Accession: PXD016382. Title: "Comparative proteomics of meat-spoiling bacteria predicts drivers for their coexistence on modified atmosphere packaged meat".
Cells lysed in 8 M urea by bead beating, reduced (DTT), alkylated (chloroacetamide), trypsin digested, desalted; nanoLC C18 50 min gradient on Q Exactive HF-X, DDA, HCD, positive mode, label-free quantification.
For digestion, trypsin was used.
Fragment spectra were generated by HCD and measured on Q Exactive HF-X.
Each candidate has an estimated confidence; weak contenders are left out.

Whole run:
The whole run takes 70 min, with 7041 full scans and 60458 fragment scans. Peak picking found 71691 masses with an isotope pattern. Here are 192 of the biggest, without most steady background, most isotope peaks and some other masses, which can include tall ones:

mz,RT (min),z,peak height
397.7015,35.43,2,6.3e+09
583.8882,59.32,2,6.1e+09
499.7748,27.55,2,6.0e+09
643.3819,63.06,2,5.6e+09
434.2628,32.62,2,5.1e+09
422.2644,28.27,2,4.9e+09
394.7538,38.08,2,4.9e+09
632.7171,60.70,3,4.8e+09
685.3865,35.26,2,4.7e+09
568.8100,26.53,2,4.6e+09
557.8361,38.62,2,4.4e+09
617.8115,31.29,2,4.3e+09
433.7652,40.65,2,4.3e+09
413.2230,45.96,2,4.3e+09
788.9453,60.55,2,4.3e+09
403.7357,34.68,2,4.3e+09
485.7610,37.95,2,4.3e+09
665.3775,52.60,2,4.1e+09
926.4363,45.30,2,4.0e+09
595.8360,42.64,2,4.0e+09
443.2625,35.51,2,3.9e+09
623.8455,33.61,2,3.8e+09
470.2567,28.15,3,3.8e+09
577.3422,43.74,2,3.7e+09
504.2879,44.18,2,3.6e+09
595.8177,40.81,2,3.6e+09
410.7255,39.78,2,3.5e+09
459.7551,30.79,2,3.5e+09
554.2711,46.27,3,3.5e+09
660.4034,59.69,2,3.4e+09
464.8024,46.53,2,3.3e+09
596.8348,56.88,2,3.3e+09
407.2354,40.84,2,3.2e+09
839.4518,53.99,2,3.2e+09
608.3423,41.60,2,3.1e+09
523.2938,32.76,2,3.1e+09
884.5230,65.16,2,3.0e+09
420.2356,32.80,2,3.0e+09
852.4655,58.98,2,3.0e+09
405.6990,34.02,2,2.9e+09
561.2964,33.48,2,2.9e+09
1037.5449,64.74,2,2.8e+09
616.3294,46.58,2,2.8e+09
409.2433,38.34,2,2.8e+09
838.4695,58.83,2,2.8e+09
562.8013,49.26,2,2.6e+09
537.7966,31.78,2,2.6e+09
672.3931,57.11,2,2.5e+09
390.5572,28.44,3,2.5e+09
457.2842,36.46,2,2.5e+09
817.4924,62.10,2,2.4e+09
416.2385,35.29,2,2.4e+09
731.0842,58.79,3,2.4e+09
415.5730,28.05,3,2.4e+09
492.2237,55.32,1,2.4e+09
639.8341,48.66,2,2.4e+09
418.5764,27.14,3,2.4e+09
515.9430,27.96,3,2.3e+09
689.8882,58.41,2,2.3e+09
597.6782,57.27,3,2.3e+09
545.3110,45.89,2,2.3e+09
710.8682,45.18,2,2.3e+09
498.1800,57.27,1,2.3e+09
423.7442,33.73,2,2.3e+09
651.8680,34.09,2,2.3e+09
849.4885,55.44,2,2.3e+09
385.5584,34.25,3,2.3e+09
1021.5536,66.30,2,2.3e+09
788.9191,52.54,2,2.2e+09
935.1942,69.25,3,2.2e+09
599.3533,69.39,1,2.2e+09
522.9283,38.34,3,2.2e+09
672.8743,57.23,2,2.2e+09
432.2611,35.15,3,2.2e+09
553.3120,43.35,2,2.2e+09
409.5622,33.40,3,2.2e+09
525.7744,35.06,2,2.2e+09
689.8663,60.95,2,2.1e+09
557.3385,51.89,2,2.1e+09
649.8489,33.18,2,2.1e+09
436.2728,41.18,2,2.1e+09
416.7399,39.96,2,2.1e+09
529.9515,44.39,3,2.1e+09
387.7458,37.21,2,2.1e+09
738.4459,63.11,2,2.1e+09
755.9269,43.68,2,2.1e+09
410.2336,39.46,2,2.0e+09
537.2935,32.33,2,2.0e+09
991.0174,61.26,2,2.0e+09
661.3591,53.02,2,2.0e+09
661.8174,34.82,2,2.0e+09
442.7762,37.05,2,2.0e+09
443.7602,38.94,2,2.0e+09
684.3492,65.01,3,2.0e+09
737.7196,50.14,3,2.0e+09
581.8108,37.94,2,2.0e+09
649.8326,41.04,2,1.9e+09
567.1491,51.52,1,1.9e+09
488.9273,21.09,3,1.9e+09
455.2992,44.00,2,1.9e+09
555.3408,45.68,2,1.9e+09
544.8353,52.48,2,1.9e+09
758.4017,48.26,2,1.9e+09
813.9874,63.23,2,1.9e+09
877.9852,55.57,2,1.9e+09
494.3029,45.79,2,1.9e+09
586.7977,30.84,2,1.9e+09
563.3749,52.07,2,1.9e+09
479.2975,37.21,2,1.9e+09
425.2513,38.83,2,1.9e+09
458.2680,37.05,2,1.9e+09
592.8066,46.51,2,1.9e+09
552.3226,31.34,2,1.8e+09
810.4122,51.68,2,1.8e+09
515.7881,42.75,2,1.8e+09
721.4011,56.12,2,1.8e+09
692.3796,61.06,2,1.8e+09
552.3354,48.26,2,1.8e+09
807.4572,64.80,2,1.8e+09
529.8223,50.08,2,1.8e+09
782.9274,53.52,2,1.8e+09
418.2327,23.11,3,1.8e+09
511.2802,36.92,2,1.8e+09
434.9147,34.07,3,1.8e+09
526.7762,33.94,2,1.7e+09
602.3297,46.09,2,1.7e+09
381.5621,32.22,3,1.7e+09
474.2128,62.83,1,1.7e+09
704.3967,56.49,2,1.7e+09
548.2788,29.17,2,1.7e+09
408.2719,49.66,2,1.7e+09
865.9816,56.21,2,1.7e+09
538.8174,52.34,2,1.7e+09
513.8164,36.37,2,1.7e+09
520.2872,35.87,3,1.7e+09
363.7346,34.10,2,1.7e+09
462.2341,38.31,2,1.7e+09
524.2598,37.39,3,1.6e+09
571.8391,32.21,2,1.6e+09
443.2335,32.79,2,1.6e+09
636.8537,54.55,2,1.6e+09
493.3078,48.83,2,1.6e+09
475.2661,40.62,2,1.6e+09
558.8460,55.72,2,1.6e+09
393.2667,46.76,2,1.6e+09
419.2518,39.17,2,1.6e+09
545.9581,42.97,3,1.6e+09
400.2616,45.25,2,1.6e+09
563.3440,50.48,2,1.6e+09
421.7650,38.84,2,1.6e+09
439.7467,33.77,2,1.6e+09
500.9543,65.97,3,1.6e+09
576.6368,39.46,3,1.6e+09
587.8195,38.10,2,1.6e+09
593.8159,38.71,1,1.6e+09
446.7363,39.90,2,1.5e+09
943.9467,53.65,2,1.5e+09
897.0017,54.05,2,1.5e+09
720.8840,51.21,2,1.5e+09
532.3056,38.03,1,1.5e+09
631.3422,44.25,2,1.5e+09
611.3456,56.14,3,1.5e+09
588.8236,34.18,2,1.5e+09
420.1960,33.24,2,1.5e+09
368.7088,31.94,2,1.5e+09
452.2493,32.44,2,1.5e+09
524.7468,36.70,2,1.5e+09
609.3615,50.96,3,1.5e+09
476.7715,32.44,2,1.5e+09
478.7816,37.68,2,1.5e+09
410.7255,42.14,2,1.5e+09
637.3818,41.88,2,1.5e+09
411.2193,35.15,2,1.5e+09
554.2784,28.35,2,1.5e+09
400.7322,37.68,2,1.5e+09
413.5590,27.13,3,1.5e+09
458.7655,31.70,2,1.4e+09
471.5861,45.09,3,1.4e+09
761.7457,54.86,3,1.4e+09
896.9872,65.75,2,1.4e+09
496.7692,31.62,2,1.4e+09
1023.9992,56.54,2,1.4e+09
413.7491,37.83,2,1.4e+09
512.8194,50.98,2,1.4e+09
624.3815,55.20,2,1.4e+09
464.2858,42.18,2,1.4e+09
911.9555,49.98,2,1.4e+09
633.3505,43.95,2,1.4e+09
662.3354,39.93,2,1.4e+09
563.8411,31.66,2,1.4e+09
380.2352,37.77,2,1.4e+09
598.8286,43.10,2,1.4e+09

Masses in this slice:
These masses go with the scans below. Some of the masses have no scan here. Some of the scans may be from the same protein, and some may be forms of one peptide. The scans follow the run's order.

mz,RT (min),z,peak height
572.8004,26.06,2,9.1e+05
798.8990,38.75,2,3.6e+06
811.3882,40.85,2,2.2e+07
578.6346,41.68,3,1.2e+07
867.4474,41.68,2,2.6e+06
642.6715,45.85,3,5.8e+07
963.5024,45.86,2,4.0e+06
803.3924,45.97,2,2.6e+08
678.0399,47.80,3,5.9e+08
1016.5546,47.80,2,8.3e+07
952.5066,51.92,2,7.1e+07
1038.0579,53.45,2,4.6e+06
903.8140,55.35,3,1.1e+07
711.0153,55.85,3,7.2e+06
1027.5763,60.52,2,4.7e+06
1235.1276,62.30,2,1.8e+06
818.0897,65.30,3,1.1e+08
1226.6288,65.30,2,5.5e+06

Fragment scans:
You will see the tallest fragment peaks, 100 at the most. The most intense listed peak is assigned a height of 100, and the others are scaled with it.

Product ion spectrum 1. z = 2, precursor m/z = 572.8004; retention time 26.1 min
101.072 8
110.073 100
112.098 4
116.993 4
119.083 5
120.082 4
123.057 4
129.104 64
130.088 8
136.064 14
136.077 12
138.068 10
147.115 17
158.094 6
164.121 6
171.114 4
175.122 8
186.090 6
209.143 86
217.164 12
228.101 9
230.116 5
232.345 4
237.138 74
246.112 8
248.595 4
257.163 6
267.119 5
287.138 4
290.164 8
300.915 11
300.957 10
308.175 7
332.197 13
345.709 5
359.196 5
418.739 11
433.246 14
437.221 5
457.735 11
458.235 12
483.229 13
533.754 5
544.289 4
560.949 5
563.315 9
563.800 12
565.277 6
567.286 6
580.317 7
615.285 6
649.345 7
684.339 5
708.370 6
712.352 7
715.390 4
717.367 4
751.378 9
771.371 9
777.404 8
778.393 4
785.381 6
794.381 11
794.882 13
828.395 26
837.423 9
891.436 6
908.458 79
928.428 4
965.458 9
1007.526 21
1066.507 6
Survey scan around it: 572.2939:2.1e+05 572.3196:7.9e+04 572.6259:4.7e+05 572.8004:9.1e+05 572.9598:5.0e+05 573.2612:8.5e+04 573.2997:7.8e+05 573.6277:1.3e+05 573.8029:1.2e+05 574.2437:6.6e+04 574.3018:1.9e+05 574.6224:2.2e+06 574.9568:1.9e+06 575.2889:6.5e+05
Identified fragments:
mz,ion
147.115,y1+ +K
332.197,y3+ +GQ
433.246,y4+ +T
580.317,y5+ +F
708.370,y6+ +Q
837.423,y7+ +E
908.458,y8+ +A
1007.526,y9+ +V
237.138,b2+ +HV
308.175,b3+ +A
437.221,b4+ +E
565.277,b5+ +Q
712.352,b6+ +F
129.104,y1-H2O+
130.088,y1-NH3+
257.163,y2-H2O+
891.436,y8-NH3+
290.164,b3-H2O+
209.143,a2+
158.094,internal GQ-CO
171.114,internal VA
186.090,internal GQ
287.138,internal TGQ
101.072,Q immonium
110.073,H immonium
120.082,F immonium
Top candidate: HVAEQFTGQK
Probability: 0.99
Source protein: ATP synthase subunit beta (atpD, A0A2X0QPK8)

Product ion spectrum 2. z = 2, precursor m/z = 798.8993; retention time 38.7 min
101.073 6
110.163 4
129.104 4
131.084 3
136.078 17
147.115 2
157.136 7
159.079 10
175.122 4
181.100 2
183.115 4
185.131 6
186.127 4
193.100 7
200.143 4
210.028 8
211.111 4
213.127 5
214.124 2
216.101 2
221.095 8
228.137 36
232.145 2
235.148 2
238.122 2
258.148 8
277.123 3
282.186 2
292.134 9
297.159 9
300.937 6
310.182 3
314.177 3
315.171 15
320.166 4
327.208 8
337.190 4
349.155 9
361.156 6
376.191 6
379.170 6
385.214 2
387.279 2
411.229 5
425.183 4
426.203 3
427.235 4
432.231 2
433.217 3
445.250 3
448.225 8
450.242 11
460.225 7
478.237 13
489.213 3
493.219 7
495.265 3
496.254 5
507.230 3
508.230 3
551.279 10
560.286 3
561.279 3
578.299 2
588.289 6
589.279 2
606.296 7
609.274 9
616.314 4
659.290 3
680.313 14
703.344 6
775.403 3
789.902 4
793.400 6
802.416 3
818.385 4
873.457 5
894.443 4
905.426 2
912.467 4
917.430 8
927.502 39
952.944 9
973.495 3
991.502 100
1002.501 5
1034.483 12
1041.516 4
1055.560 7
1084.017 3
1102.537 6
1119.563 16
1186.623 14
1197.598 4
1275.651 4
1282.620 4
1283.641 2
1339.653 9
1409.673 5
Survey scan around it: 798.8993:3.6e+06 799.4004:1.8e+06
Identified fragments:
mz,ion
175.122,y1+ +R
232.145,y2+ +G
508.230,y4+ +EM(ox)
609.274,y5+ +T
680.313,y6+ +A
793.400,y7+ +L
894.443,y8+ +T
991.502,y9+ +P
496.254,y9++
1119.563,y10+ +Q
560.286,y10++
1282.620,y11+ +Y
1339.653,y12+ +G
159.079,b2+ +SA
258.148,b3+ +V
315.171,b4+ +G
478.237,b5+ +Y
606.296,b6+ +Q
703.344,b7+ +P
616.314,y6-CH4SO+
927.502,y9-CH4SO+
973.495,y9-H2O+
1055.560,y10-CH4SO+
1102.537,y10-NH3+
551.279,y10-H2O++
1275.651,y12-CH4SO+
297.159,b4-H2O+
460.225,b5-H2O+
588.289,b6-H2O+
131.084,a2+
450.242,a5+
578.299,a6+
789.902,parent-H2O++
157.136,internal LA-CO
185.131,internal LA
193.100,internal GY-CO
221.095,internal GY
228.137,internal AVG
292.134,internal YQ
320.166,internal VGY
349.155,internal GYQ
448.225,internal VGYQ
101.073,Q immonium
136.078,Y immonium
Top candidate: SAVGYQPTLATEM(ox)GR
Probability: 0.99
Source protein: ATP synthase subunit beta (atpD, A0A2X0QPK8)

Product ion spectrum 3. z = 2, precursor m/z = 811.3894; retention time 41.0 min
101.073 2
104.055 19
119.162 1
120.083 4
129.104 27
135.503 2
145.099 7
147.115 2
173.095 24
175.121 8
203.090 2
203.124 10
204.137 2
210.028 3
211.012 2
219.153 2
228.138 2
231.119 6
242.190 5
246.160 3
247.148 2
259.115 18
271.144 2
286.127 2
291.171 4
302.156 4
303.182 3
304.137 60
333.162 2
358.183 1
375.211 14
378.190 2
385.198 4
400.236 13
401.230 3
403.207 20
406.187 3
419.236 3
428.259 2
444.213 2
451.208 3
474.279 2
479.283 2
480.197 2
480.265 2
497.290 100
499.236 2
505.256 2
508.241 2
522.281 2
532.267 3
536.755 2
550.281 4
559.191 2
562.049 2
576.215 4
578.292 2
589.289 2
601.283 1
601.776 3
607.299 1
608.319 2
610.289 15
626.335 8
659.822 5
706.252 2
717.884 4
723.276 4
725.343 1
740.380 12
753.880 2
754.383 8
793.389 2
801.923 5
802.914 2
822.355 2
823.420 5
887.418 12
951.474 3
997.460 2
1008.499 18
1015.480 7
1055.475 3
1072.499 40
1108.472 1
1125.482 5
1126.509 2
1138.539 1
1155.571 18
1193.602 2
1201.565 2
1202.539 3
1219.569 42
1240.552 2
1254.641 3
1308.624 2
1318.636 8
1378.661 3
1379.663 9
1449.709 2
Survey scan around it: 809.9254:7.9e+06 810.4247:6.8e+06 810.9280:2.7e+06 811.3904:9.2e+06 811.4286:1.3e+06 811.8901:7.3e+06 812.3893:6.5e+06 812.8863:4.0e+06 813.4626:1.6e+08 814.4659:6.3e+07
Identified fragments:
mz,ion
175.121,y1+ +R
246.160,y2+ +A
303.182,y3+ +G
400.236,y4+ +P
497.290,y5+ +P
626.335,y6+ +E
740.380,y7+ +N
887.418,y8+ +M(ox)
444.213,y8++
1015.480,y9+ +Q
508.241,y9++
1072.499,y10+ +G
536.755,y10++
1219.569,y11+ +F
610.289,y11++
1318.636,y12+ +V
659.822,y12++
725.343,y13++ +M
173.095,b2+ +TA
304.137,b3+ +M
403.207,b4+ +V
550.281,b5+ +F
607.299,b6+ +G
1125.482,b10+
480.265,y5-NH3+
608.319,y6-H2O+
823.420,y8-CH4SO+
951.474,y9-CH4SO+
997.460,y9-H2O+
499.236,y9-H2O++
1008.499,y10-CH4SO+
1055.475,y10-NH3+
1155.571,y11-CH4SO+
1201.565,y11-H2O+
1202.539,y11-NH3+
578.292,y11-CH4SO++
601.283,y11-H2O++
601.776,y11-NH3++
1254.641,y12-CH4SO+
286.127,b3-H2O+
385.198,b4-H2O+
532.267,b5-H2O+
589.289,b6-H2O+
145.099,a2+
375.211,a4+
522.281,a5+
203.124,internal MV-CO
219.153,internal VF-CO
231.119,internal MV
247.148,internal VF
302.156,internal AMV
333.162,internal FGQ
378.190,internal MVF
480.197,internal FGQM(ox)
101.073,Q immonium
104.055,M immonium
120.083,F immonium
Top candidate: TAMVFGQM(ox)NEPPGAR
Probability: 0.99
Source protein: ATP synthase subunit beta (atpD, A0A2X0QPK8)

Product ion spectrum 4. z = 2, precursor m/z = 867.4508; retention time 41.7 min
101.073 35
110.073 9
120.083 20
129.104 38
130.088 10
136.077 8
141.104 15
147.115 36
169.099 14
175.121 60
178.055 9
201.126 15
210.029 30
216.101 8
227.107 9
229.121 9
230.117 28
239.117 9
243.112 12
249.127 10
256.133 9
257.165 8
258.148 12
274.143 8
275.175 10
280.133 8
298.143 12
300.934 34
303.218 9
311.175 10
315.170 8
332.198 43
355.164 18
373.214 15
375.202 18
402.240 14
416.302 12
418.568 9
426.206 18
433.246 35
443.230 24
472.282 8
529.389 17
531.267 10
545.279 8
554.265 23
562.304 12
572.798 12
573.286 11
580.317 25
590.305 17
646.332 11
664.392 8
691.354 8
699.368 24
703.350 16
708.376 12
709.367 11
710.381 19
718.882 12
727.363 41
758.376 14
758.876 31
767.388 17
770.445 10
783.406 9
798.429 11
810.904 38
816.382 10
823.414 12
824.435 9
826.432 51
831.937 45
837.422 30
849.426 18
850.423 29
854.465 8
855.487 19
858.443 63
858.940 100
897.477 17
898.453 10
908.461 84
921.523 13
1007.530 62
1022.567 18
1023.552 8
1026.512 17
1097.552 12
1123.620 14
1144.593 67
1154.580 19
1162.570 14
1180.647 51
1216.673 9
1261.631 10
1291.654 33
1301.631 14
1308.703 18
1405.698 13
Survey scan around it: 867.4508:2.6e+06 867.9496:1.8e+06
Relative to scan 1, the neutral mass is about 589.30 Da heavier. Recurring here: scan 1's y1+, y3+, y4+, y5+, y6+, y7+, y8+ and y9+. Moved by the same mass: scan 1's b2+ to 826.432 (b7+ here), b3+ to 897.477 (b8+ here), b4+ to 1026.512 (b9+ here), b5+ to 1154.580 (b10+ here), b6+ to 1301.631 (b11+ here).
Identified fragments:
mz,ion
147.115,y1+ +K
275.175,y2+ +Q
332.198,y3+ +G
433.246,y4+ +T
580.317,y5+ +F
708.376,y6+ +Q
837.422,y7+ +E
908.461,y8+ +A
1007.530,y9+ +V
1144.593,y10+ +H
572.798,y10++
1291.654,y11+ +F
646.332,y11++
1405.698,y12+ +N
703.350,y12++
767.388,y13++ +Q
810.904,y14++ +S
201.126,b2+ +LS
443.230,b4+ +QN
590.305,b5+ +F
727.363,b6+ +H
826.432,b7+ +V
897.477,b8+ +A
1026.512,b9+ +E
1154.580,b10+ +Q
1301.631,b11+ +F
129.104,y1-H2O+
130.088,y1-NH3+
257.165,y2-H2O+
258.148,y2-NH3+
315.170,y3-NH3+
562.304,y5-H2O+
691.354,y6-NH3+
758.376,y13-H2O++
758.876,y13-NH3++
311.175,b3-H2O+
426.206,b4-NH3+
699.368,a6+
858.443,parent-H2O++
858.940,parent-NH3++
216.101,internal SQ
243.112,internal QN
249.127,internal FT
101.073,Q immonium
110.073,H immonium
120.083,F immonium
Top candidate: LSQNFHVAEQFTGQK
Probability: 0.99
Source protein: ATP synthase subunit beta (atpD, A0A2X0QPK8)

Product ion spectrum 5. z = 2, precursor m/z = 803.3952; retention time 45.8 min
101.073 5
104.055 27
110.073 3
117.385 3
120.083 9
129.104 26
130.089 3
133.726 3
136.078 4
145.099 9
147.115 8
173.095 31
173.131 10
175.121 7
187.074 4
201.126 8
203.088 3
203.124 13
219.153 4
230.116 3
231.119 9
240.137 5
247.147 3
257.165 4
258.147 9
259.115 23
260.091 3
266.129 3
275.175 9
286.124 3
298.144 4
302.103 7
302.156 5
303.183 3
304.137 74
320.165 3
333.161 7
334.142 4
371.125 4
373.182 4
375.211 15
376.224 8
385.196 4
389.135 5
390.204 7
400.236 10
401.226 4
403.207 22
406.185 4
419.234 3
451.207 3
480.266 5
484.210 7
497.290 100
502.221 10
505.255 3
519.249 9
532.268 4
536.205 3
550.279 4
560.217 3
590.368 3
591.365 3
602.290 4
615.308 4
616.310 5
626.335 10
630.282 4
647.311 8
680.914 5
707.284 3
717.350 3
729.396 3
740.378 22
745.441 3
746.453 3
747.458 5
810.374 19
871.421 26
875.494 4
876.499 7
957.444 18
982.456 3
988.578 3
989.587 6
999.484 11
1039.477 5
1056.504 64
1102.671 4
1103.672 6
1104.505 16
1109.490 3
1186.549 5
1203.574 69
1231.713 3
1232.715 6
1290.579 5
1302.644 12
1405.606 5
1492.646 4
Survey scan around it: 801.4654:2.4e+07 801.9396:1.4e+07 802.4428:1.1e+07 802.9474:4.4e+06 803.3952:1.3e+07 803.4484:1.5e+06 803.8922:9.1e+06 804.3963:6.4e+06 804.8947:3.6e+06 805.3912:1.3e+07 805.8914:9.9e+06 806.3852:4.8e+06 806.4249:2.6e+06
Relative to scan 3, this peptide measures about 15.99 Da lighter. Recurring here: scan 3's b4+, b5+, y1+, y3+, y4+, y5+, y6+ and y7+. Shifted by that mass: that scan's b10+ to 1109.490, y8+ to 871.421, y9+ to 999.484, y10+ to 1056.504, y11+ to 1203.574.
Identified fragments:
mz,ion
175.121,y1+ +R
303.183,y3+ +GA
400.236,y4+ +P
497.290,y5+ +P
626.335,y6+ +E
740.378,y7+ +N
871.421,y8+ +M
999.484,y9+ +Q
1056.504,y10+ +G
1203.574,y11+ +F
602.290,y11++
1302.644,y12+ +V
717.350,y13++ +M
173.095,b2+ +TA
304.137,b3+ +M
403.207,b4+ +V
550.279,b5+ +F
1109.490,b10+
480.266,y5-NH3+
982.456,y9-NH3+
1039.477,y10-NH3+
1186.549,y11-NH3+
286.124,b3-H2O+
385.196,b4-H2O+
532.268,b5-H2O+
145.099,a2+
375.211,a4+
203.088,internal AM
203.124,internal MV-CO
219.153,internal VF-CO
231.119,internal MV
247.147,internal VF
302.156,internal AMV
333.161,internal FGQ
101.073,Q immonium
104.055,M immonium
120.083,F immonium
Top candidate: TAMVFGQMNEPPGAR
Probability: 0.99
Source protein: ATP synthase subunit beta (atpD, A0A2X0QPK8)
Likely also present: DEKELIEGVTITQK, 2+, precursor 801.94. Ions: y1+ 147.115, y2+ 275.175, y3+ 376.224, b4+ 502.221, b5+ 615.308, y7+ 746.453, y8+ 875.494, y9+ 988.578

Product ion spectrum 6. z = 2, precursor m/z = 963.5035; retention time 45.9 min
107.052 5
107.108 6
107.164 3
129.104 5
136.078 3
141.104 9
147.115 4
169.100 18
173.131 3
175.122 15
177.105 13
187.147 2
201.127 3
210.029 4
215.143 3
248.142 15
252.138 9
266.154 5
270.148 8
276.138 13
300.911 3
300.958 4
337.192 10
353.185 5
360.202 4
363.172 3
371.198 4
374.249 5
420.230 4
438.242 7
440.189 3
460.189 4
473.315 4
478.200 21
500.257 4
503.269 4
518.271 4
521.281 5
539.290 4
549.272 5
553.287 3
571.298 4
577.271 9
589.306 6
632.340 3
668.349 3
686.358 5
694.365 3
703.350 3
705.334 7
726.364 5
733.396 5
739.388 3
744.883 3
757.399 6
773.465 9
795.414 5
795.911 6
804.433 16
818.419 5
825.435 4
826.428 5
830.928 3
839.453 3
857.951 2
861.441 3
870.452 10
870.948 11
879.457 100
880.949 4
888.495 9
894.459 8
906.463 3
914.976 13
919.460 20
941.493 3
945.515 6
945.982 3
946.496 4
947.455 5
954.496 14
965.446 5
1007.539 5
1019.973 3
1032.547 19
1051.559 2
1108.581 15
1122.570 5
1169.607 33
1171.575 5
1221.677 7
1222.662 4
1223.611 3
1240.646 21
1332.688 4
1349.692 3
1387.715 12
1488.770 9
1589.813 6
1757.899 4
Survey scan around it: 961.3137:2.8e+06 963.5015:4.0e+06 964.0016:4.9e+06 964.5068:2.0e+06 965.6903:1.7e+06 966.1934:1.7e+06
Identified fragments:
mz,ion
175.122,y1+ +R
632.340,y5+
733.396,y6+ +T
804.433,y7+ +A
919.460,y8+ +D
1032.547,y9+ +L
1169.607,y10+ +H
1240.646,y11+ +A
1387.715,y12+ +F
694.365,y12++
1488.770,y13+ +T
744.883,y13++
1589.813,y14+ +T
795.414,y14++
830.928,y15++ +A
1757.899,y16+ +P
879.457,y16++
914.976,y17++ +A
169.100,b2+ +PA
266.154,b3+ +P
337.192,b4+ +A
438.242,b5+ +T
539.290,b6+ +T
686.358,b7+ +F
757.399,b8+ +A
894.459,b9+ +H
1007.539,b10+ +L
1122.570,b11+ +D
1223.611,y11-NH3+
870.452,y16-H2O++
870.948,y16-NH3++
906.463,y17-NH3++
248.142,b3-H2O+
420.230,b5-H2O+
521.281,b6-H2O+
668.349,b7-H2O+
739.388,b8-H2O+
141.104,a2+
954.496,parent-H2O++
252.138,internal PAT-H2O
270.148,internal PAT
371.198,internal PATT
518.271,internal PATTF
589.306,internal PATTFA
795.911,y14++ 13C
Top candidate: PAPATTFAHLDATTNLER
Probability: 0.99
Source protein: ATP synthase subunit beta (atpD, A0A2X0QPK8)

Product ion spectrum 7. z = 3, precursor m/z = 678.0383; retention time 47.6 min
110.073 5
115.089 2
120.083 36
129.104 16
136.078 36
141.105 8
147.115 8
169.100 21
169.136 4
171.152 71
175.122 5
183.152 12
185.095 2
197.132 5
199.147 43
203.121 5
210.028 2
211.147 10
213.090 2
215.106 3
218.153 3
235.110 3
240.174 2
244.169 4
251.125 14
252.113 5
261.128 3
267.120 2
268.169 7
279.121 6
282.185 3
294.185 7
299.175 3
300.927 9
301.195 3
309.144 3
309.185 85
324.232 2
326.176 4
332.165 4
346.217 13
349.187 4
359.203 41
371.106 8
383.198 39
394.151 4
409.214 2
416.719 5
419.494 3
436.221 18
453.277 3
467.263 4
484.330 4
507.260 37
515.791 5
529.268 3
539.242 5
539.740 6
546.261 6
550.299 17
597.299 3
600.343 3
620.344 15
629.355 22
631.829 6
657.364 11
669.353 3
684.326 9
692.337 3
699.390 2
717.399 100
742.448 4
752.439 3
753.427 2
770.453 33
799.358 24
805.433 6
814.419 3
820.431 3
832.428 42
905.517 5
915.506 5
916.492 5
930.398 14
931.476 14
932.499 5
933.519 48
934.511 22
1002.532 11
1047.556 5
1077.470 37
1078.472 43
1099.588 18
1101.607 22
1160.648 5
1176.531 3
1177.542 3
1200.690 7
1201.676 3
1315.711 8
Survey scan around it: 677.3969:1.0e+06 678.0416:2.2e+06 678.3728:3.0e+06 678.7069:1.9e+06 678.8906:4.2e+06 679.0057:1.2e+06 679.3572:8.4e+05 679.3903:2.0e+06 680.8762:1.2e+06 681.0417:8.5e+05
Identified fragments:
mz,ion
175.122,y1+ +R
349.187,y3+ +SS
436.221,y4+ +S
507.260,y5+ +A
620.344,y6+ +L
717.399,y7+ +P
359.203,y7++
832.428,y8+ +D
416.719,y8++
1002.532,y10+ +AV
1099.588,y11+ +P
550.299,y11++
631.829,y12++ +Y
600.343,b5+
657.364,b6+ +G
770.453,b7+ +I
933.519,b8+ +Y
467.263,b8++
515.791,b9++ +P
1101.607,b10+ +A
1200.690,b11+ +V
1315.711,b12+ +D
332.165,y3-NH3+
699.390,y7-H2O+
814.419,y8-H2O+
752.439,b7-H2O+
753.427,b7-NH3+
915.506,b8-H2O+
916.492,b8-NH3+
905.517,a8+
141.105,internal PA-CO
169.100,internal PA
183.152,internal PL-CO
185.095,internal DP-CO
211.147,internal PL
213.090,internal DP
215.106,internal VD
261.128,internal YP
268.169,internal PAV
282.185,internal PLA
299.175,internal QGI
326.176,internal DPL
383.198,internal PAVD
136.078,Y immonium
Top candidate: KLTEQGIYPAVDPLASSSR
Probability: 0.99
Source protein: ATP synthase subunit beta (atpD, A0A2X0QPK8)

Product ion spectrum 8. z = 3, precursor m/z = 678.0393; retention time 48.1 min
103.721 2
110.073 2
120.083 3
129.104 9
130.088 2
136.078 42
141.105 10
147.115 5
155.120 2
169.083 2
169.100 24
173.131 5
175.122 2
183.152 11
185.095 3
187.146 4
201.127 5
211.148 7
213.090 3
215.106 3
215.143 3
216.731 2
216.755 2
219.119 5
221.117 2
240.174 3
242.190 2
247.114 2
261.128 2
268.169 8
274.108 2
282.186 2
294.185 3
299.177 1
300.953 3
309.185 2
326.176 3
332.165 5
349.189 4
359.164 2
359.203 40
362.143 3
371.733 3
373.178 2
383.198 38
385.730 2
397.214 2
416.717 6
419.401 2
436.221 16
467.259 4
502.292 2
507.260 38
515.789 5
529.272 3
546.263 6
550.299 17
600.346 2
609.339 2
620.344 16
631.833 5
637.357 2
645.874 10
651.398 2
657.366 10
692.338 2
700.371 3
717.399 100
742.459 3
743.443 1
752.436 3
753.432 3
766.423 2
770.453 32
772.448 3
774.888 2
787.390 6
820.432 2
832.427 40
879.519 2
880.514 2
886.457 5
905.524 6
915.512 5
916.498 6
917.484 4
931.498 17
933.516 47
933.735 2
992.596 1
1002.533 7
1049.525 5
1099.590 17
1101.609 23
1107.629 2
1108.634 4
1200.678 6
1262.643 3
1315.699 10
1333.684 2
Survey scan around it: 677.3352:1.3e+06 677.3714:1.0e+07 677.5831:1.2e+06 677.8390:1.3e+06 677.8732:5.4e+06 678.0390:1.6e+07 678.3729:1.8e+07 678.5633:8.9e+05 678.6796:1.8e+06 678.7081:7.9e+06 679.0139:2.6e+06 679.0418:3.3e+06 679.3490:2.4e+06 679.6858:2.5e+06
The same precursor as scan 7 and at about the same time. The peaks in common include scan 7's y7+, y7++, y8+, y8++, y10+, y11+, y11++ and y12++.
Identified fragments:
mz,ion
175.122,y1+ +R
349.189,y3+ +SS
436.221,y4+ +S
507.260,y5+ +A
620.344,y6+ +L
717.399,y7+ +P
359.203,y7++
832.427,y8+ +D
416.717,y8++
931.498,y9+ +V
1002.533,y10+ +A
1099.590,y11+ +P
550.299,y11++
631.833,y12++ +Y
242.190,b2+ +KL
600.346,b5+ +TEQ
657.366,b6+ +G
770.453,b7+ +I
385.730,b7++
933.516,b8+ +Y
467.259,b8++
515.789,b9++ +P
1101.609,b10+ +A
1200.678,b11+ +V
1315.699,b12+ +D
332.165,y3-NH3+
700.371,y7-NH3+
752.436,b7-H2O+
753.432,b7-NH3+
915.512,b8-H2O+
916.498,b8-NH3+
742.459,a7+
905.524,a8+
141.105,internal PA-CO
169.100,internal PA
183.152,internal PL-CO
185.095,internal DP-CO
187.146,internal LT-CO
211.148,internal PL
213.090,internal DP
215.106,internal VD
215.143,internal LT
261.128,internal YP
268.169,internal PAV
282.186,internal PLA
299.177,internal QGI
326.176,internal DPL
359.164,internal TEQ
383.198,internal PAVD
397.214,internal DPLA
136.078,Y immonium
Top candidate: KLTEQGIYPAVDPLASSSR
Probability: 0.99
Source protein: ATP synthase subunit beta (atpD, A0A2X0QPK8)
Likely also present: VTGDLSQANVYVSVMGHEK, 3+, precursor 678.68. Ions: y1+ 147.115, b2+ 201.127, b4+ 373.178, y7+ 787.390, y8+ 886.457, y9+ 1049.525, y11+ 1262.643, y12+ 1333.684

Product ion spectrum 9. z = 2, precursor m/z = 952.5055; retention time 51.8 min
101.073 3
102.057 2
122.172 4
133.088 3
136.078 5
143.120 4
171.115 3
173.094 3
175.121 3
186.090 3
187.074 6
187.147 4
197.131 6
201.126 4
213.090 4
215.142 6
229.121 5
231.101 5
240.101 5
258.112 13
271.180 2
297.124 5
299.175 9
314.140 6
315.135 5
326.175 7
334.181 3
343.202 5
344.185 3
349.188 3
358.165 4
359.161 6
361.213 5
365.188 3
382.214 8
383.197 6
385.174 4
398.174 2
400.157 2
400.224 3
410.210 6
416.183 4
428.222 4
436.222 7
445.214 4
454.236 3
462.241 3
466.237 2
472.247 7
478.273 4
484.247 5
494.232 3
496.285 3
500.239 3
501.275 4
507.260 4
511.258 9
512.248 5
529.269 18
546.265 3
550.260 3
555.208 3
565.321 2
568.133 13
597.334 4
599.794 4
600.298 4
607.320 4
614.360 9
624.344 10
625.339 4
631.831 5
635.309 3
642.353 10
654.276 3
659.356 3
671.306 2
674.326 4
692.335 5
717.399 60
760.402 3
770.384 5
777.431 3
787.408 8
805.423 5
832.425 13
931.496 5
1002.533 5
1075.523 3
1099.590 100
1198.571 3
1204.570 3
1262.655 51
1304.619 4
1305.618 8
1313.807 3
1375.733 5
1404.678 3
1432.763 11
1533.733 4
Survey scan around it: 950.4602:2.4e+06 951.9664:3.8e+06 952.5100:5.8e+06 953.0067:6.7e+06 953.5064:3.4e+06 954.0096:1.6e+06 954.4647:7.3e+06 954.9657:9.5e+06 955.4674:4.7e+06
Against scan 7, this peptide measures about 128.10 Da lighter. Shared peaks include that scan's y3+, y4+, y5+, y7+, y8+, y10+, y11+ and y12++. Moved by the same mass: scan 7's b5+ to 472.247 (b4+ here), b6+ to 529.269 (b5+ here), b7+ to 642.353 (b6+ here), b8+ to 805.423 (b7+ here).
Identified fragments:
mz,ion
175.121,y1+ +R
349.188,y3+ +SS
436.222,y4+ +S
507.260,y5+ +A
717.399,y7+ +PL
832.425,y8+ +D
931.496,y9+ +V
1002.533,y10+ +A
1099.590,y11+ +P
1262.655,y12+ +Y
631.831,y12++
1375.733,y13+ +I
1432.763,y14+ +G
215.142,b2+ +LT
344.185,b3+ +E
472.247,b4+ +Q
529.269,b5+ +G
642.353,b6+ +I
805.423,b7+ +Y
197.131,b2-H2O+
326.175,b3-H2O+
454.236,b4-H2O+
511.258,b5-H2O+
624.344,b6-H2O+
787.408,b7-H2O+
187.147,a2+
501.275,a5+
614.360,a6+
777.431,a7+
143.120,internal GI-CO
171.115,internal GI
186.090,internal QG
213.090,internal DP
231.101,internal TE
240.101,internal EQ-H2O
258.112,internal EQ
297.124,internal EQG-H2O
299.175,internal QGI
315.135,internal EQG
334.181,internal GIY
359.161,internal TEQ
383.197,internal PAVD
416.183,internal TEQG
428.222,internal EQGI
462.241,internal QGIY
101.073,Q immonium
102.057,E immonium
136.078,Y immonium
Top candidate: LTEQGIYPAVDPLASSSR
Probability: 0.99
Source protein: ATP synthase subunit beta (atpD, A0A2X0QPK8)

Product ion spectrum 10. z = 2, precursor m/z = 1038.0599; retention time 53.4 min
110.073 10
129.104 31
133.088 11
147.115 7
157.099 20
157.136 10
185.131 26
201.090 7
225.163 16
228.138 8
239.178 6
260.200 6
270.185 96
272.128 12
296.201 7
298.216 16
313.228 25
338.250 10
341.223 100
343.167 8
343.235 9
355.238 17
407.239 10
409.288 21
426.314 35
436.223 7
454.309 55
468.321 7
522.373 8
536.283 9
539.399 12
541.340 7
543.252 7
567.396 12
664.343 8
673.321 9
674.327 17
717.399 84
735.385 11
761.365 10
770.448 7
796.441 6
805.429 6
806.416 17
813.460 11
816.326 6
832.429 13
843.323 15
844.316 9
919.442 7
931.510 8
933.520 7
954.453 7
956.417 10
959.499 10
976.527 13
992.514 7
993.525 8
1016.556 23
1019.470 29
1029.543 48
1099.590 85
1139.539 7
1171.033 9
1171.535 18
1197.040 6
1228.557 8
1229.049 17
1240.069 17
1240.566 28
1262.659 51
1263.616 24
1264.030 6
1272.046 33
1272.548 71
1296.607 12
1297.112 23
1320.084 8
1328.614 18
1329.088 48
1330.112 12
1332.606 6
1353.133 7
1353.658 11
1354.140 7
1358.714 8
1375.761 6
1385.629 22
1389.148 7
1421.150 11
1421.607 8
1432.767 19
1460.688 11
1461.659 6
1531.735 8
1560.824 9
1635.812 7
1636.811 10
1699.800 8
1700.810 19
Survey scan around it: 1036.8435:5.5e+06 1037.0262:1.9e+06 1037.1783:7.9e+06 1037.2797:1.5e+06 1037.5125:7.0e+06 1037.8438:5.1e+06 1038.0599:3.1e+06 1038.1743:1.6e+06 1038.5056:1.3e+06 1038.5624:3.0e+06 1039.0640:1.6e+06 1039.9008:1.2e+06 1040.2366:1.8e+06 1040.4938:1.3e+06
Identified fragments: no ion series assigned
Top candidate: unknown

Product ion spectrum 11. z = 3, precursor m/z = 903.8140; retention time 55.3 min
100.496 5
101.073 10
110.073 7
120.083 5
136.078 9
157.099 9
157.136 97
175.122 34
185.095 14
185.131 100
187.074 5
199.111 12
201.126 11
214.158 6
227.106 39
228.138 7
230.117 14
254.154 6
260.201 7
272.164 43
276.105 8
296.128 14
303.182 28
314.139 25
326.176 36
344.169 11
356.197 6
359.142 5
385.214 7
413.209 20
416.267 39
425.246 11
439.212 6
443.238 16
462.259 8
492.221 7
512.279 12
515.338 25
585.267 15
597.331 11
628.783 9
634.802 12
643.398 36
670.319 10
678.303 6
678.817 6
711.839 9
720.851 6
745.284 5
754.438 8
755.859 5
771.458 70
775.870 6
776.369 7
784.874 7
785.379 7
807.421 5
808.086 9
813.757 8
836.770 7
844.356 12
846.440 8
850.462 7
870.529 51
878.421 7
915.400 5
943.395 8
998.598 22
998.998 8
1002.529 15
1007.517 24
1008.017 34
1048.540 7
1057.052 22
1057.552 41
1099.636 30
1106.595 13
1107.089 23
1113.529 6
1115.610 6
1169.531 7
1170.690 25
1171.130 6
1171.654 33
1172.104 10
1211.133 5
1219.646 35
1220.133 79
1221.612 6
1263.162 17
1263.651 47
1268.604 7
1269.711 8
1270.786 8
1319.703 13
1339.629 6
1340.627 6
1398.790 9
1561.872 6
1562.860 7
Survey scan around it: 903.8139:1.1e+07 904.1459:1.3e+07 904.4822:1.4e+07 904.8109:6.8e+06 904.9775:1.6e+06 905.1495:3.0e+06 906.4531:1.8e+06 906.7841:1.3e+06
Identified fragments:
mz,ion
175.122,y1+ +R
303.182,y2+ +Q
416.267,y3+ +L
515.338,y4+ +V
643.398,y5+ +Q
771.458,y6+ +Q
870.529,y7+ +V
1099.636,y9+ +TQ
1398.790,y12+ +EVA
1007.517,y17++
1057.052,y18++ +V
1106.595,y19++ +V
1219.646,y21++ +PE
1263.162,y22++ +S
1319.703,y23++ +L
185.131,b2+ +AL
272.164,b3+ +S
597.331,b6+ +PEV
720.851,b13++
754.438,y6-NH3+
998.998,y17-NH3++
1048.540,y18-NH3++
1211.133,y21-NH3++
254.154,b3-H2O+
711.839,b13-H2O++
157.136,a2+
157.099,internal VG
185.095,internal SP
187.074,internal GE
199.111,internal PE-CO
201.126,internal LS
227.106,internal PE
228.138,internal QV
230.117,internal TQ
296.128,internal SPE-H2O
314.139,internal SPE
326.176,internal PEV
356.197,internal QVQ
385.214,internal EVVG
413.209,internal SPEV
425.246,internal PEVV
101.073,Q immonium
110.073,H immonium
136.078,Y immonium
1008.017,y17++ 13C
1057.552,y18++ 13C
1107.089,y19++ 13C
Top candidate: ALSPEVVGEEHYEVATQVQQVLQR
Probability: 0.99
Source protein: ATP synthase subunit beta (atpD, A0A2X0QPK8)

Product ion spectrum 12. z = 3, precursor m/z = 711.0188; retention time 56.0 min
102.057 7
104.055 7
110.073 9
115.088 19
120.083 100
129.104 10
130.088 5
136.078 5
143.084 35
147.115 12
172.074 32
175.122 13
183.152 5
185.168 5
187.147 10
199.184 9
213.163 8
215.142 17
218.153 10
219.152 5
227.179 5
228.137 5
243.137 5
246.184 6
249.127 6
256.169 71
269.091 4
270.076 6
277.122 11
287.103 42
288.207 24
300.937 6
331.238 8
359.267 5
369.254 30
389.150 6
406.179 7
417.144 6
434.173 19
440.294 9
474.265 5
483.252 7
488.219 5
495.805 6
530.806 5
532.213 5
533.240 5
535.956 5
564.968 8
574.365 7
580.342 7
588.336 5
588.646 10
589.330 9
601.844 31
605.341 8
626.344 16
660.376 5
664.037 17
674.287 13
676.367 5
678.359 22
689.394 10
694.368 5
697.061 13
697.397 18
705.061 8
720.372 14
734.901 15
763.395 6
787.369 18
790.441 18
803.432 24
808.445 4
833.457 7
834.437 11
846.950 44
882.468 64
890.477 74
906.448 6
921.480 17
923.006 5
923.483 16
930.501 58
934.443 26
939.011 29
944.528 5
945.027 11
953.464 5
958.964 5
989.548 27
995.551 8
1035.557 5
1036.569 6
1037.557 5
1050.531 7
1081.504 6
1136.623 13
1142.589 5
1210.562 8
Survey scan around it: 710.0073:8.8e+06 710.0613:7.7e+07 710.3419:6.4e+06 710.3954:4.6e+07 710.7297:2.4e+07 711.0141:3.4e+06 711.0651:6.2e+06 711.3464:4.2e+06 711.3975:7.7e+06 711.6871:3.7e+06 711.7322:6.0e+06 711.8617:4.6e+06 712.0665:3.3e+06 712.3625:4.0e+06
Identified fragments:
mz,ion
147.115,y1+ +K
218.153,y2+ +A
331.238,y3+ +I
574.365,y6+ +SGV
689.394,y7+ +D
790.441,y8+ +T
921.480,y9+ +M
1050.531,y10+ +E
674.287,b6+
787.369,b7+ +L
934.443,b8+ +F
1081.504,b9+ +F
1210.562,b10+ +E
129.104,y1-H2O+
130.088,y1-NH3+
720.372,y13-H2O++
906.448,a8+
102.057,E immonium
104.055,M immonium
120.083,F immonium
Top candidate: TREGN(deam)DLFFEMTDSGVIAK
Probability: 0.90
Source protein: ATP synthase subunit beta (atpD, A0A2X0QPK8)

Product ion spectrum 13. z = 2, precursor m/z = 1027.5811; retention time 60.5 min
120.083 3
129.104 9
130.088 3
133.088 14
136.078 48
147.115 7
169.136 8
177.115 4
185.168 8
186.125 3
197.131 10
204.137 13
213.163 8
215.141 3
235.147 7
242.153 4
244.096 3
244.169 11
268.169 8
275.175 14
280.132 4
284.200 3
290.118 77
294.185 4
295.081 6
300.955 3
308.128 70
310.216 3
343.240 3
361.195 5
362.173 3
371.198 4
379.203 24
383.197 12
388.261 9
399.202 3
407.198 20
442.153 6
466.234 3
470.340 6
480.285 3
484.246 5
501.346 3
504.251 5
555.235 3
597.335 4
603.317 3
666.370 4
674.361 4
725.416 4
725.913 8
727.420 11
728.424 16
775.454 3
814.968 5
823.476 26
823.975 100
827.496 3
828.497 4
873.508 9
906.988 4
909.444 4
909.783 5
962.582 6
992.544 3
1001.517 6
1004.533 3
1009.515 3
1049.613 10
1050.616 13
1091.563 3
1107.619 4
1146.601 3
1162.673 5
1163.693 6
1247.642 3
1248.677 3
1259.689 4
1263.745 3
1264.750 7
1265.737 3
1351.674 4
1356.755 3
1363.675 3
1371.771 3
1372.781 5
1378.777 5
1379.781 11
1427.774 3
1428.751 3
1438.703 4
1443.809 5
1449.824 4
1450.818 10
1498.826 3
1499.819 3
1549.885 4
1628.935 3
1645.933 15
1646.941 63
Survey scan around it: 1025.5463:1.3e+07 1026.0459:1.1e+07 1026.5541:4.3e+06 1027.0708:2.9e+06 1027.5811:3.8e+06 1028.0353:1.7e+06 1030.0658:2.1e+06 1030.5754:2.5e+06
Identified fragments:
mz,ion
147.115,y1+ +K
204.137,y2+ +G
275.175,y3+ +A
388.261,y4+ +L
501.346,y5+ +I
962.582,y9+
1049.613,y10+ +S
1263.745,y12+ +TI
1378.777,y13+ +D
1449.824,y14+ +A
725.416,y14++
1645.933,y16+ +PV
823.476,y16++
308.128,b3+ +GSY
407.198,b4+ +V
504.251,b5+ +P
603.317,b6+ +V
674.361,b7+ +A
129.104,y1-H2O+
130.088,y1-NH3+
186.125,y2-H2O+
290.118,b3-H2O+
280.132,a3+
379.203,a4+
242.153,internal LAG
268.169,internal PVA
383.197,internal PVAD
484.246,internal PVADT
597.335,internal PVADTI
120.083,F immonium
136.078,Y immonium
725.913,y14++ 13C
823.975,y16++ 13C
1050.616,y10+ 13C
1264.750,y12+ 13C
1379.781,y13+ 13C
1450.818,y14+ 13C
1646.941,y16+ 13C
Top candidate: GSYVPVADTISGFKEILAGK via the M+2 peak
Probability: 0.90
Source protein: ATP synthase subunit beta (atpD, A0A2X0QPK8)

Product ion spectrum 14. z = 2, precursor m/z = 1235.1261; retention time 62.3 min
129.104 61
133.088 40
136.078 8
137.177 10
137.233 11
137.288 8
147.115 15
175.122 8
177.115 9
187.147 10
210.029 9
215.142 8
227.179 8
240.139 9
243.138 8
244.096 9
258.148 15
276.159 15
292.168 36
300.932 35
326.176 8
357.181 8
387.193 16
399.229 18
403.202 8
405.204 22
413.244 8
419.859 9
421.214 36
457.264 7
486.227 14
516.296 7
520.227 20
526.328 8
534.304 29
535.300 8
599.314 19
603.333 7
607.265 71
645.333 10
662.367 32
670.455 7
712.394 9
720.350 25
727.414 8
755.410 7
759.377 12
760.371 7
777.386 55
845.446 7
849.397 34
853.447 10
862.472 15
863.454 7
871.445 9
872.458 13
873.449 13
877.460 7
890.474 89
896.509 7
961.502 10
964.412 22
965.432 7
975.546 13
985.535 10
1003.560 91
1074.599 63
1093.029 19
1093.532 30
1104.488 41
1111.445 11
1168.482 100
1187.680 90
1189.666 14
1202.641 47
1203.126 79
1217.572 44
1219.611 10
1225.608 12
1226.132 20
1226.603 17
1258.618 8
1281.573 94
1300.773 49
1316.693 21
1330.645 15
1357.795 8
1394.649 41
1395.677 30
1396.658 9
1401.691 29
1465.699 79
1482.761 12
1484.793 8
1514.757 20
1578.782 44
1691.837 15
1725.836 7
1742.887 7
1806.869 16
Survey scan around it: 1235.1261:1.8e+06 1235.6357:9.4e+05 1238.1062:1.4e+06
Identified fragments:
mz,ion
147.115,y1+ +K
276.159,y2+ +E
405.204,y3+ +E
520.227,y4+ +D
607.265,y5+ +S
720.350,y6+ +I
849.397,y7+ +E
964.412,y8+ +D
1111.445,y9+ +M(ox)
1168.482,y10+ +G
1281.573,y11+ +L
1394.649,y12+ +I
1465.699,y13+ +A
1578.782,y14+ +I
1691.837,y15+ +I
1806.869,y16+ +D
292.168,b2+ +YK
421.214,b3+ +E
534.304,b4+ +L
662.367,b5+ +Q
777.386,b6+ +D
890.474,b7+ +I
1003.560,b8+ +I
1074.599,b9+ +A
1187.680,b10+ +I
1300.773,b11+ +L
1357.795,b12+ +G
129.104,y1-H2O+
258.148,y2-H2O+
387.193,y3-H2O+
1104.488,y10-CH4SO+
1217.572,y11-CH4SO+
1401.691,y13-CH4SO+
1742.887,y16-CH4SO+
403.202,b3-H2O+
516.296,b4-H2O+
645.333,b5-NH3+
759.377,b6-H2O+
760.371,b6-NH3+
872.458,b7-H2O+
873.449,b7-NH3+
985.535,b8-H2O+
862.472,a7+
1225.608,parent-H2O++
1226.132,parent-NH3++
215.142,internal EL-CO
227.179,internal II
243.138,internal EL
244.096,internal QD
357.181,internal LQD
413.244,internal DIIA
486.227,internal ELQD
136.078,Y immonium
Top candidate: YKELQDIIAILGM(ox)DEISDEEK via the M+1 peak
Probability: 0.99
Source protein: ATP synthase subunit beta (atpD, A0A2X0QPK8)

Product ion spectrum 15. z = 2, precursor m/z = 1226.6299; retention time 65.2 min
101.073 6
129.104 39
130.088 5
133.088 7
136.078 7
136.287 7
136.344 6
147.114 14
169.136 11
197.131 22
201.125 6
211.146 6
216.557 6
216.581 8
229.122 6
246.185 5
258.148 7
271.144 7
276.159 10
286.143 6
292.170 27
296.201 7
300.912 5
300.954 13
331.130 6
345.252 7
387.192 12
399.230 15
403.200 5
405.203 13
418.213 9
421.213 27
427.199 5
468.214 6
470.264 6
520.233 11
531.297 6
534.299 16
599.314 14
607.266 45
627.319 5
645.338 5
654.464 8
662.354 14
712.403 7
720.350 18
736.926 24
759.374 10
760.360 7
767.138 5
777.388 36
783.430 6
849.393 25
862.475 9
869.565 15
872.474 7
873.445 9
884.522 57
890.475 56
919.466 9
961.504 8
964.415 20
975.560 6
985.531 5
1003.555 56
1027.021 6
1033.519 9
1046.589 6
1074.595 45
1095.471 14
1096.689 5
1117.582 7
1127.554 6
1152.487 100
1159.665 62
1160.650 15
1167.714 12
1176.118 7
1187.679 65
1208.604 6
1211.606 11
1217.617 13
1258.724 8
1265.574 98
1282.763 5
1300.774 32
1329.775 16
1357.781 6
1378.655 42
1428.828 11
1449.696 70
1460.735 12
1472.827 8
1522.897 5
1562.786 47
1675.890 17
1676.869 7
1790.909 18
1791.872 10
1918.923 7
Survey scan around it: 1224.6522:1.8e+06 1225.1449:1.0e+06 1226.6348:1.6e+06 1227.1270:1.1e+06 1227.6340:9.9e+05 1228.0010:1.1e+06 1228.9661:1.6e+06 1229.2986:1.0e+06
Identified fragments:
mz,ion
147.114,y1+ +K
276.159,y2+ +E
405.203,y3+ +E
520.233,y4+ +D
607.266,y5+ +S
720.350,y6+ +I
849.393,y7+ +E
964.415,y8+ +D
1095.471,y9+ +M
1152.487,y10+ +G
1265.574,y11+ +L
1378.655,y12+ +I
1449.696,y13+ +A
1562.786,y14+ +I
1790.909,y16+ +DI
292.170,b2+ +YK
421.213,b3+ +E
534.299,b4+ +L
662.354,b5+ +Q
777.388,b6+ +D
890.475,b7+ +I
1003.555,b8+ +I
1074.595,b9+ +A
1187.679,b10+ +I
1300.774,b11+ +L
1357.781,b12+ +G
129.104,y1-H2O+
130.088,y1-NH3+
258.148,y2-H2O+
387.192,y3-H2O+
403.200,b3-H2O+
645.338,b5-NH3+
759.374,b6-H2O+
760.360,b6-NH3+
872.474,b7-H2O+
873.445,b7-NH3+
1282.763,b11-H2O+
862.475,a7+
975.560,a8+
1217.617,parent-H2O++
201.125,internal IS
229.122,internal DI
470.264,internal LQDI
101.073,Q immonium
136.078,Y immonium
Top candidate: YKELQDIIAILGMDEISDEEK
Probability: 0.99
Source protein: ATP synthase subunit beta (atpD, A0A2X0QPK8)
Likely also present: AAQFIEEVKGNVPSHTEIDSVVAVPALFLQEVSR, 3+, precursor 1227.33. Ions: b3+ 271.144, b4+ 418.213, b5+ 531.297, y10+ 1159.665, y11+ 1258.724, y12+ 1329.775

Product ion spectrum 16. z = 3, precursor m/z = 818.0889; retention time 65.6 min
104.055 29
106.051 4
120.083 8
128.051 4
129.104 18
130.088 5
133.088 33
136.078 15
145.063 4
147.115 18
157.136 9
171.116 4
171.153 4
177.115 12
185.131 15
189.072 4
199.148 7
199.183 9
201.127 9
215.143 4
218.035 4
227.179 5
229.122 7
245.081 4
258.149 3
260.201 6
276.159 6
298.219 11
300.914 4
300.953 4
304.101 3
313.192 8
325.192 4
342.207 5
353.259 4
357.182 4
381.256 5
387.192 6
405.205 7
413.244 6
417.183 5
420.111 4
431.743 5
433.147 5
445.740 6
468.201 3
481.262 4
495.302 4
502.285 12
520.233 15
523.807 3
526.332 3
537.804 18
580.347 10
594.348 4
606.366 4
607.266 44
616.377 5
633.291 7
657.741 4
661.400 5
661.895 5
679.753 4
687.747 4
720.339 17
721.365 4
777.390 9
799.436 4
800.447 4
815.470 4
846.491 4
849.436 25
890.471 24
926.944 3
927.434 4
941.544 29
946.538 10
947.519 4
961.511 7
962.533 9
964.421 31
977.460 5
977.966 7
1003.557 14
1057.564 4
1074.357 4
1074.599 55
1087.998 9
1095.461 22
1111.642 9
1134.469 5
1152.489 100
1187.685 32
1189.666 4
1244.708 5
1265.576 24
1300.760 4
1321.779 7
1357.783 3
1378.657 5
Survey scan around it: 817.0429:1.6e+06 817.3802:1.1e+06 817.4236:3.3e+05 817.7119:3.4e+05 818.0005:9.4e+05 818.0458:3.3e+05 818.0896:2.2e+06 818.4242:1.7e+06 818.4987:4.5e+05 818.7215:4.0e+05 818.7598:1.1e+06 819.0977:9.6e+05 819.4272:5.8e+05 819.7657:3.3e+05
Same neutral mass as scan 15, in a different charge state and at about the same time. Shared peaks include that scan's y3+, y4+, y5+, y8+, y9+, y10+, y11+ and y12+.
Identified fragments:
mz,ion
147.115,y1+ +K
276.159,y2+ +E
405.205,y3+ +E
520.233,y4+ +D
607.266,y5+ +S
964.421,y8+ +DEI
1095.461,y9+ +M
1152.489,y10+ +G
1265.576,y11+ +L
633.291,y11++
1378.657,y12+ +I
777.390,b6+
890.471,b7+ +I
445.740,b7++
1003.557,b8+ +I
502.285,b8++
1074.599,b9+ +A
537.804,b9++
1187.685,b10+ +I
594.348,b10++
1300.760,b11+ +L
1357.783,b12+ +G
129.104,y1-H2O+
130.088,y1-NH3+
258.149,y2-H2O+
387.192,y3-H2O+
1134.469,y10-H2O+
1057.564,b9-NH3+
157.136,internal IA-CO
171.116,internal LG
185.131,internal IA
189.072,internal GM
199.183,internal II-CO
201.127,internal IS
227.179,internal II
229.122,internal DI
245.081,internal DE
298.219,internal IIA
304.101,internal GMD
342.207,internal DII
357.182,internal LQD
413.244,internal DIIA
417.183,internal LGMD
433.147,internal GMDE
104.055,M immonium
136.078,Y immonium
Top candidate: YKELQDIIAILGMDEISDEEK
Probability: 0.99
Source protein: ATP synthase subunit beta (atpD, A0A2X0QPK8)

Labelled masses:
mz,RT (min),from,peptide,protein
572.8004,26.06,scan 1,HVAEQFTGQK,atpD
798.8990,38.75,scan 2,SAVGYQPTLATEM(ox)GR,atpD
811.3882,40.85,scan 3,TAMVFGQM(ox)NEPPGAR,atpD
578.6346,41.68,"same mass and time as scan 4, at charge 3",LSQNFHVAEQFTGQK,atpD
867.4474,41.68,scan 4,LSQNFHVAEQFTGQK,atpD
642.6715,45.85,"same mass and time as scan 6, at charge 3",PAPATTFAHLDATTNLER,atpD
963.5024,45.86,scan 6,PAPATTFAHLDATTNLER,atpD
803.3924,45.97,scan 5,TAMVFGQMNEPPGAR,atpD
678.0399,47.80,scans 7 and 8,KLTEQGIYPAVDPLASSSR,atpD
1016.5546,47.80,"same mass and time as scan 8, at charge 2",KLTEQGIYPAVDPLASSSR,atpD
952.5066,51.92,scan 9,LTEQGIYPAVDPLASSSR,atpD
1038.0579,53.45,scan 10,unassigned,-
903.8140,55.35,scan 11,ALSPEVVGEEHYEVATQVQQVLQR,atpD
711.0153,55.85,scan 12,TREGN(deam)DLFFEMTDSGVIAK,atpD
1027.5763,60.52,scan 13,GSYVPVADTISGFKEILAGK via the M+2 peak,atpD
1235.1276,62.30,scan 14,YKELQDIIAILGM(ox)DEISDEEK via the M+1 peak,atpD
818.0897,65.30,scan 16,YKELQDIIAILGMDEISDEEK,atpD
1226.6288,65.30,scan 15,YKELQDIIAILGMDEISDEEK,atpD

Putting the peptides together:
- Scans 1, 2, 3, 4, 5, 6, 7, 8, 9, 11, 12, 13, 14, 15 and 16: 11 peptides of ATP synthase subunit beta (atpD, A0A2X0QPK8). These scans cover residues 195-228, 276-290, 319-400 and 413-447 of its 476 residues.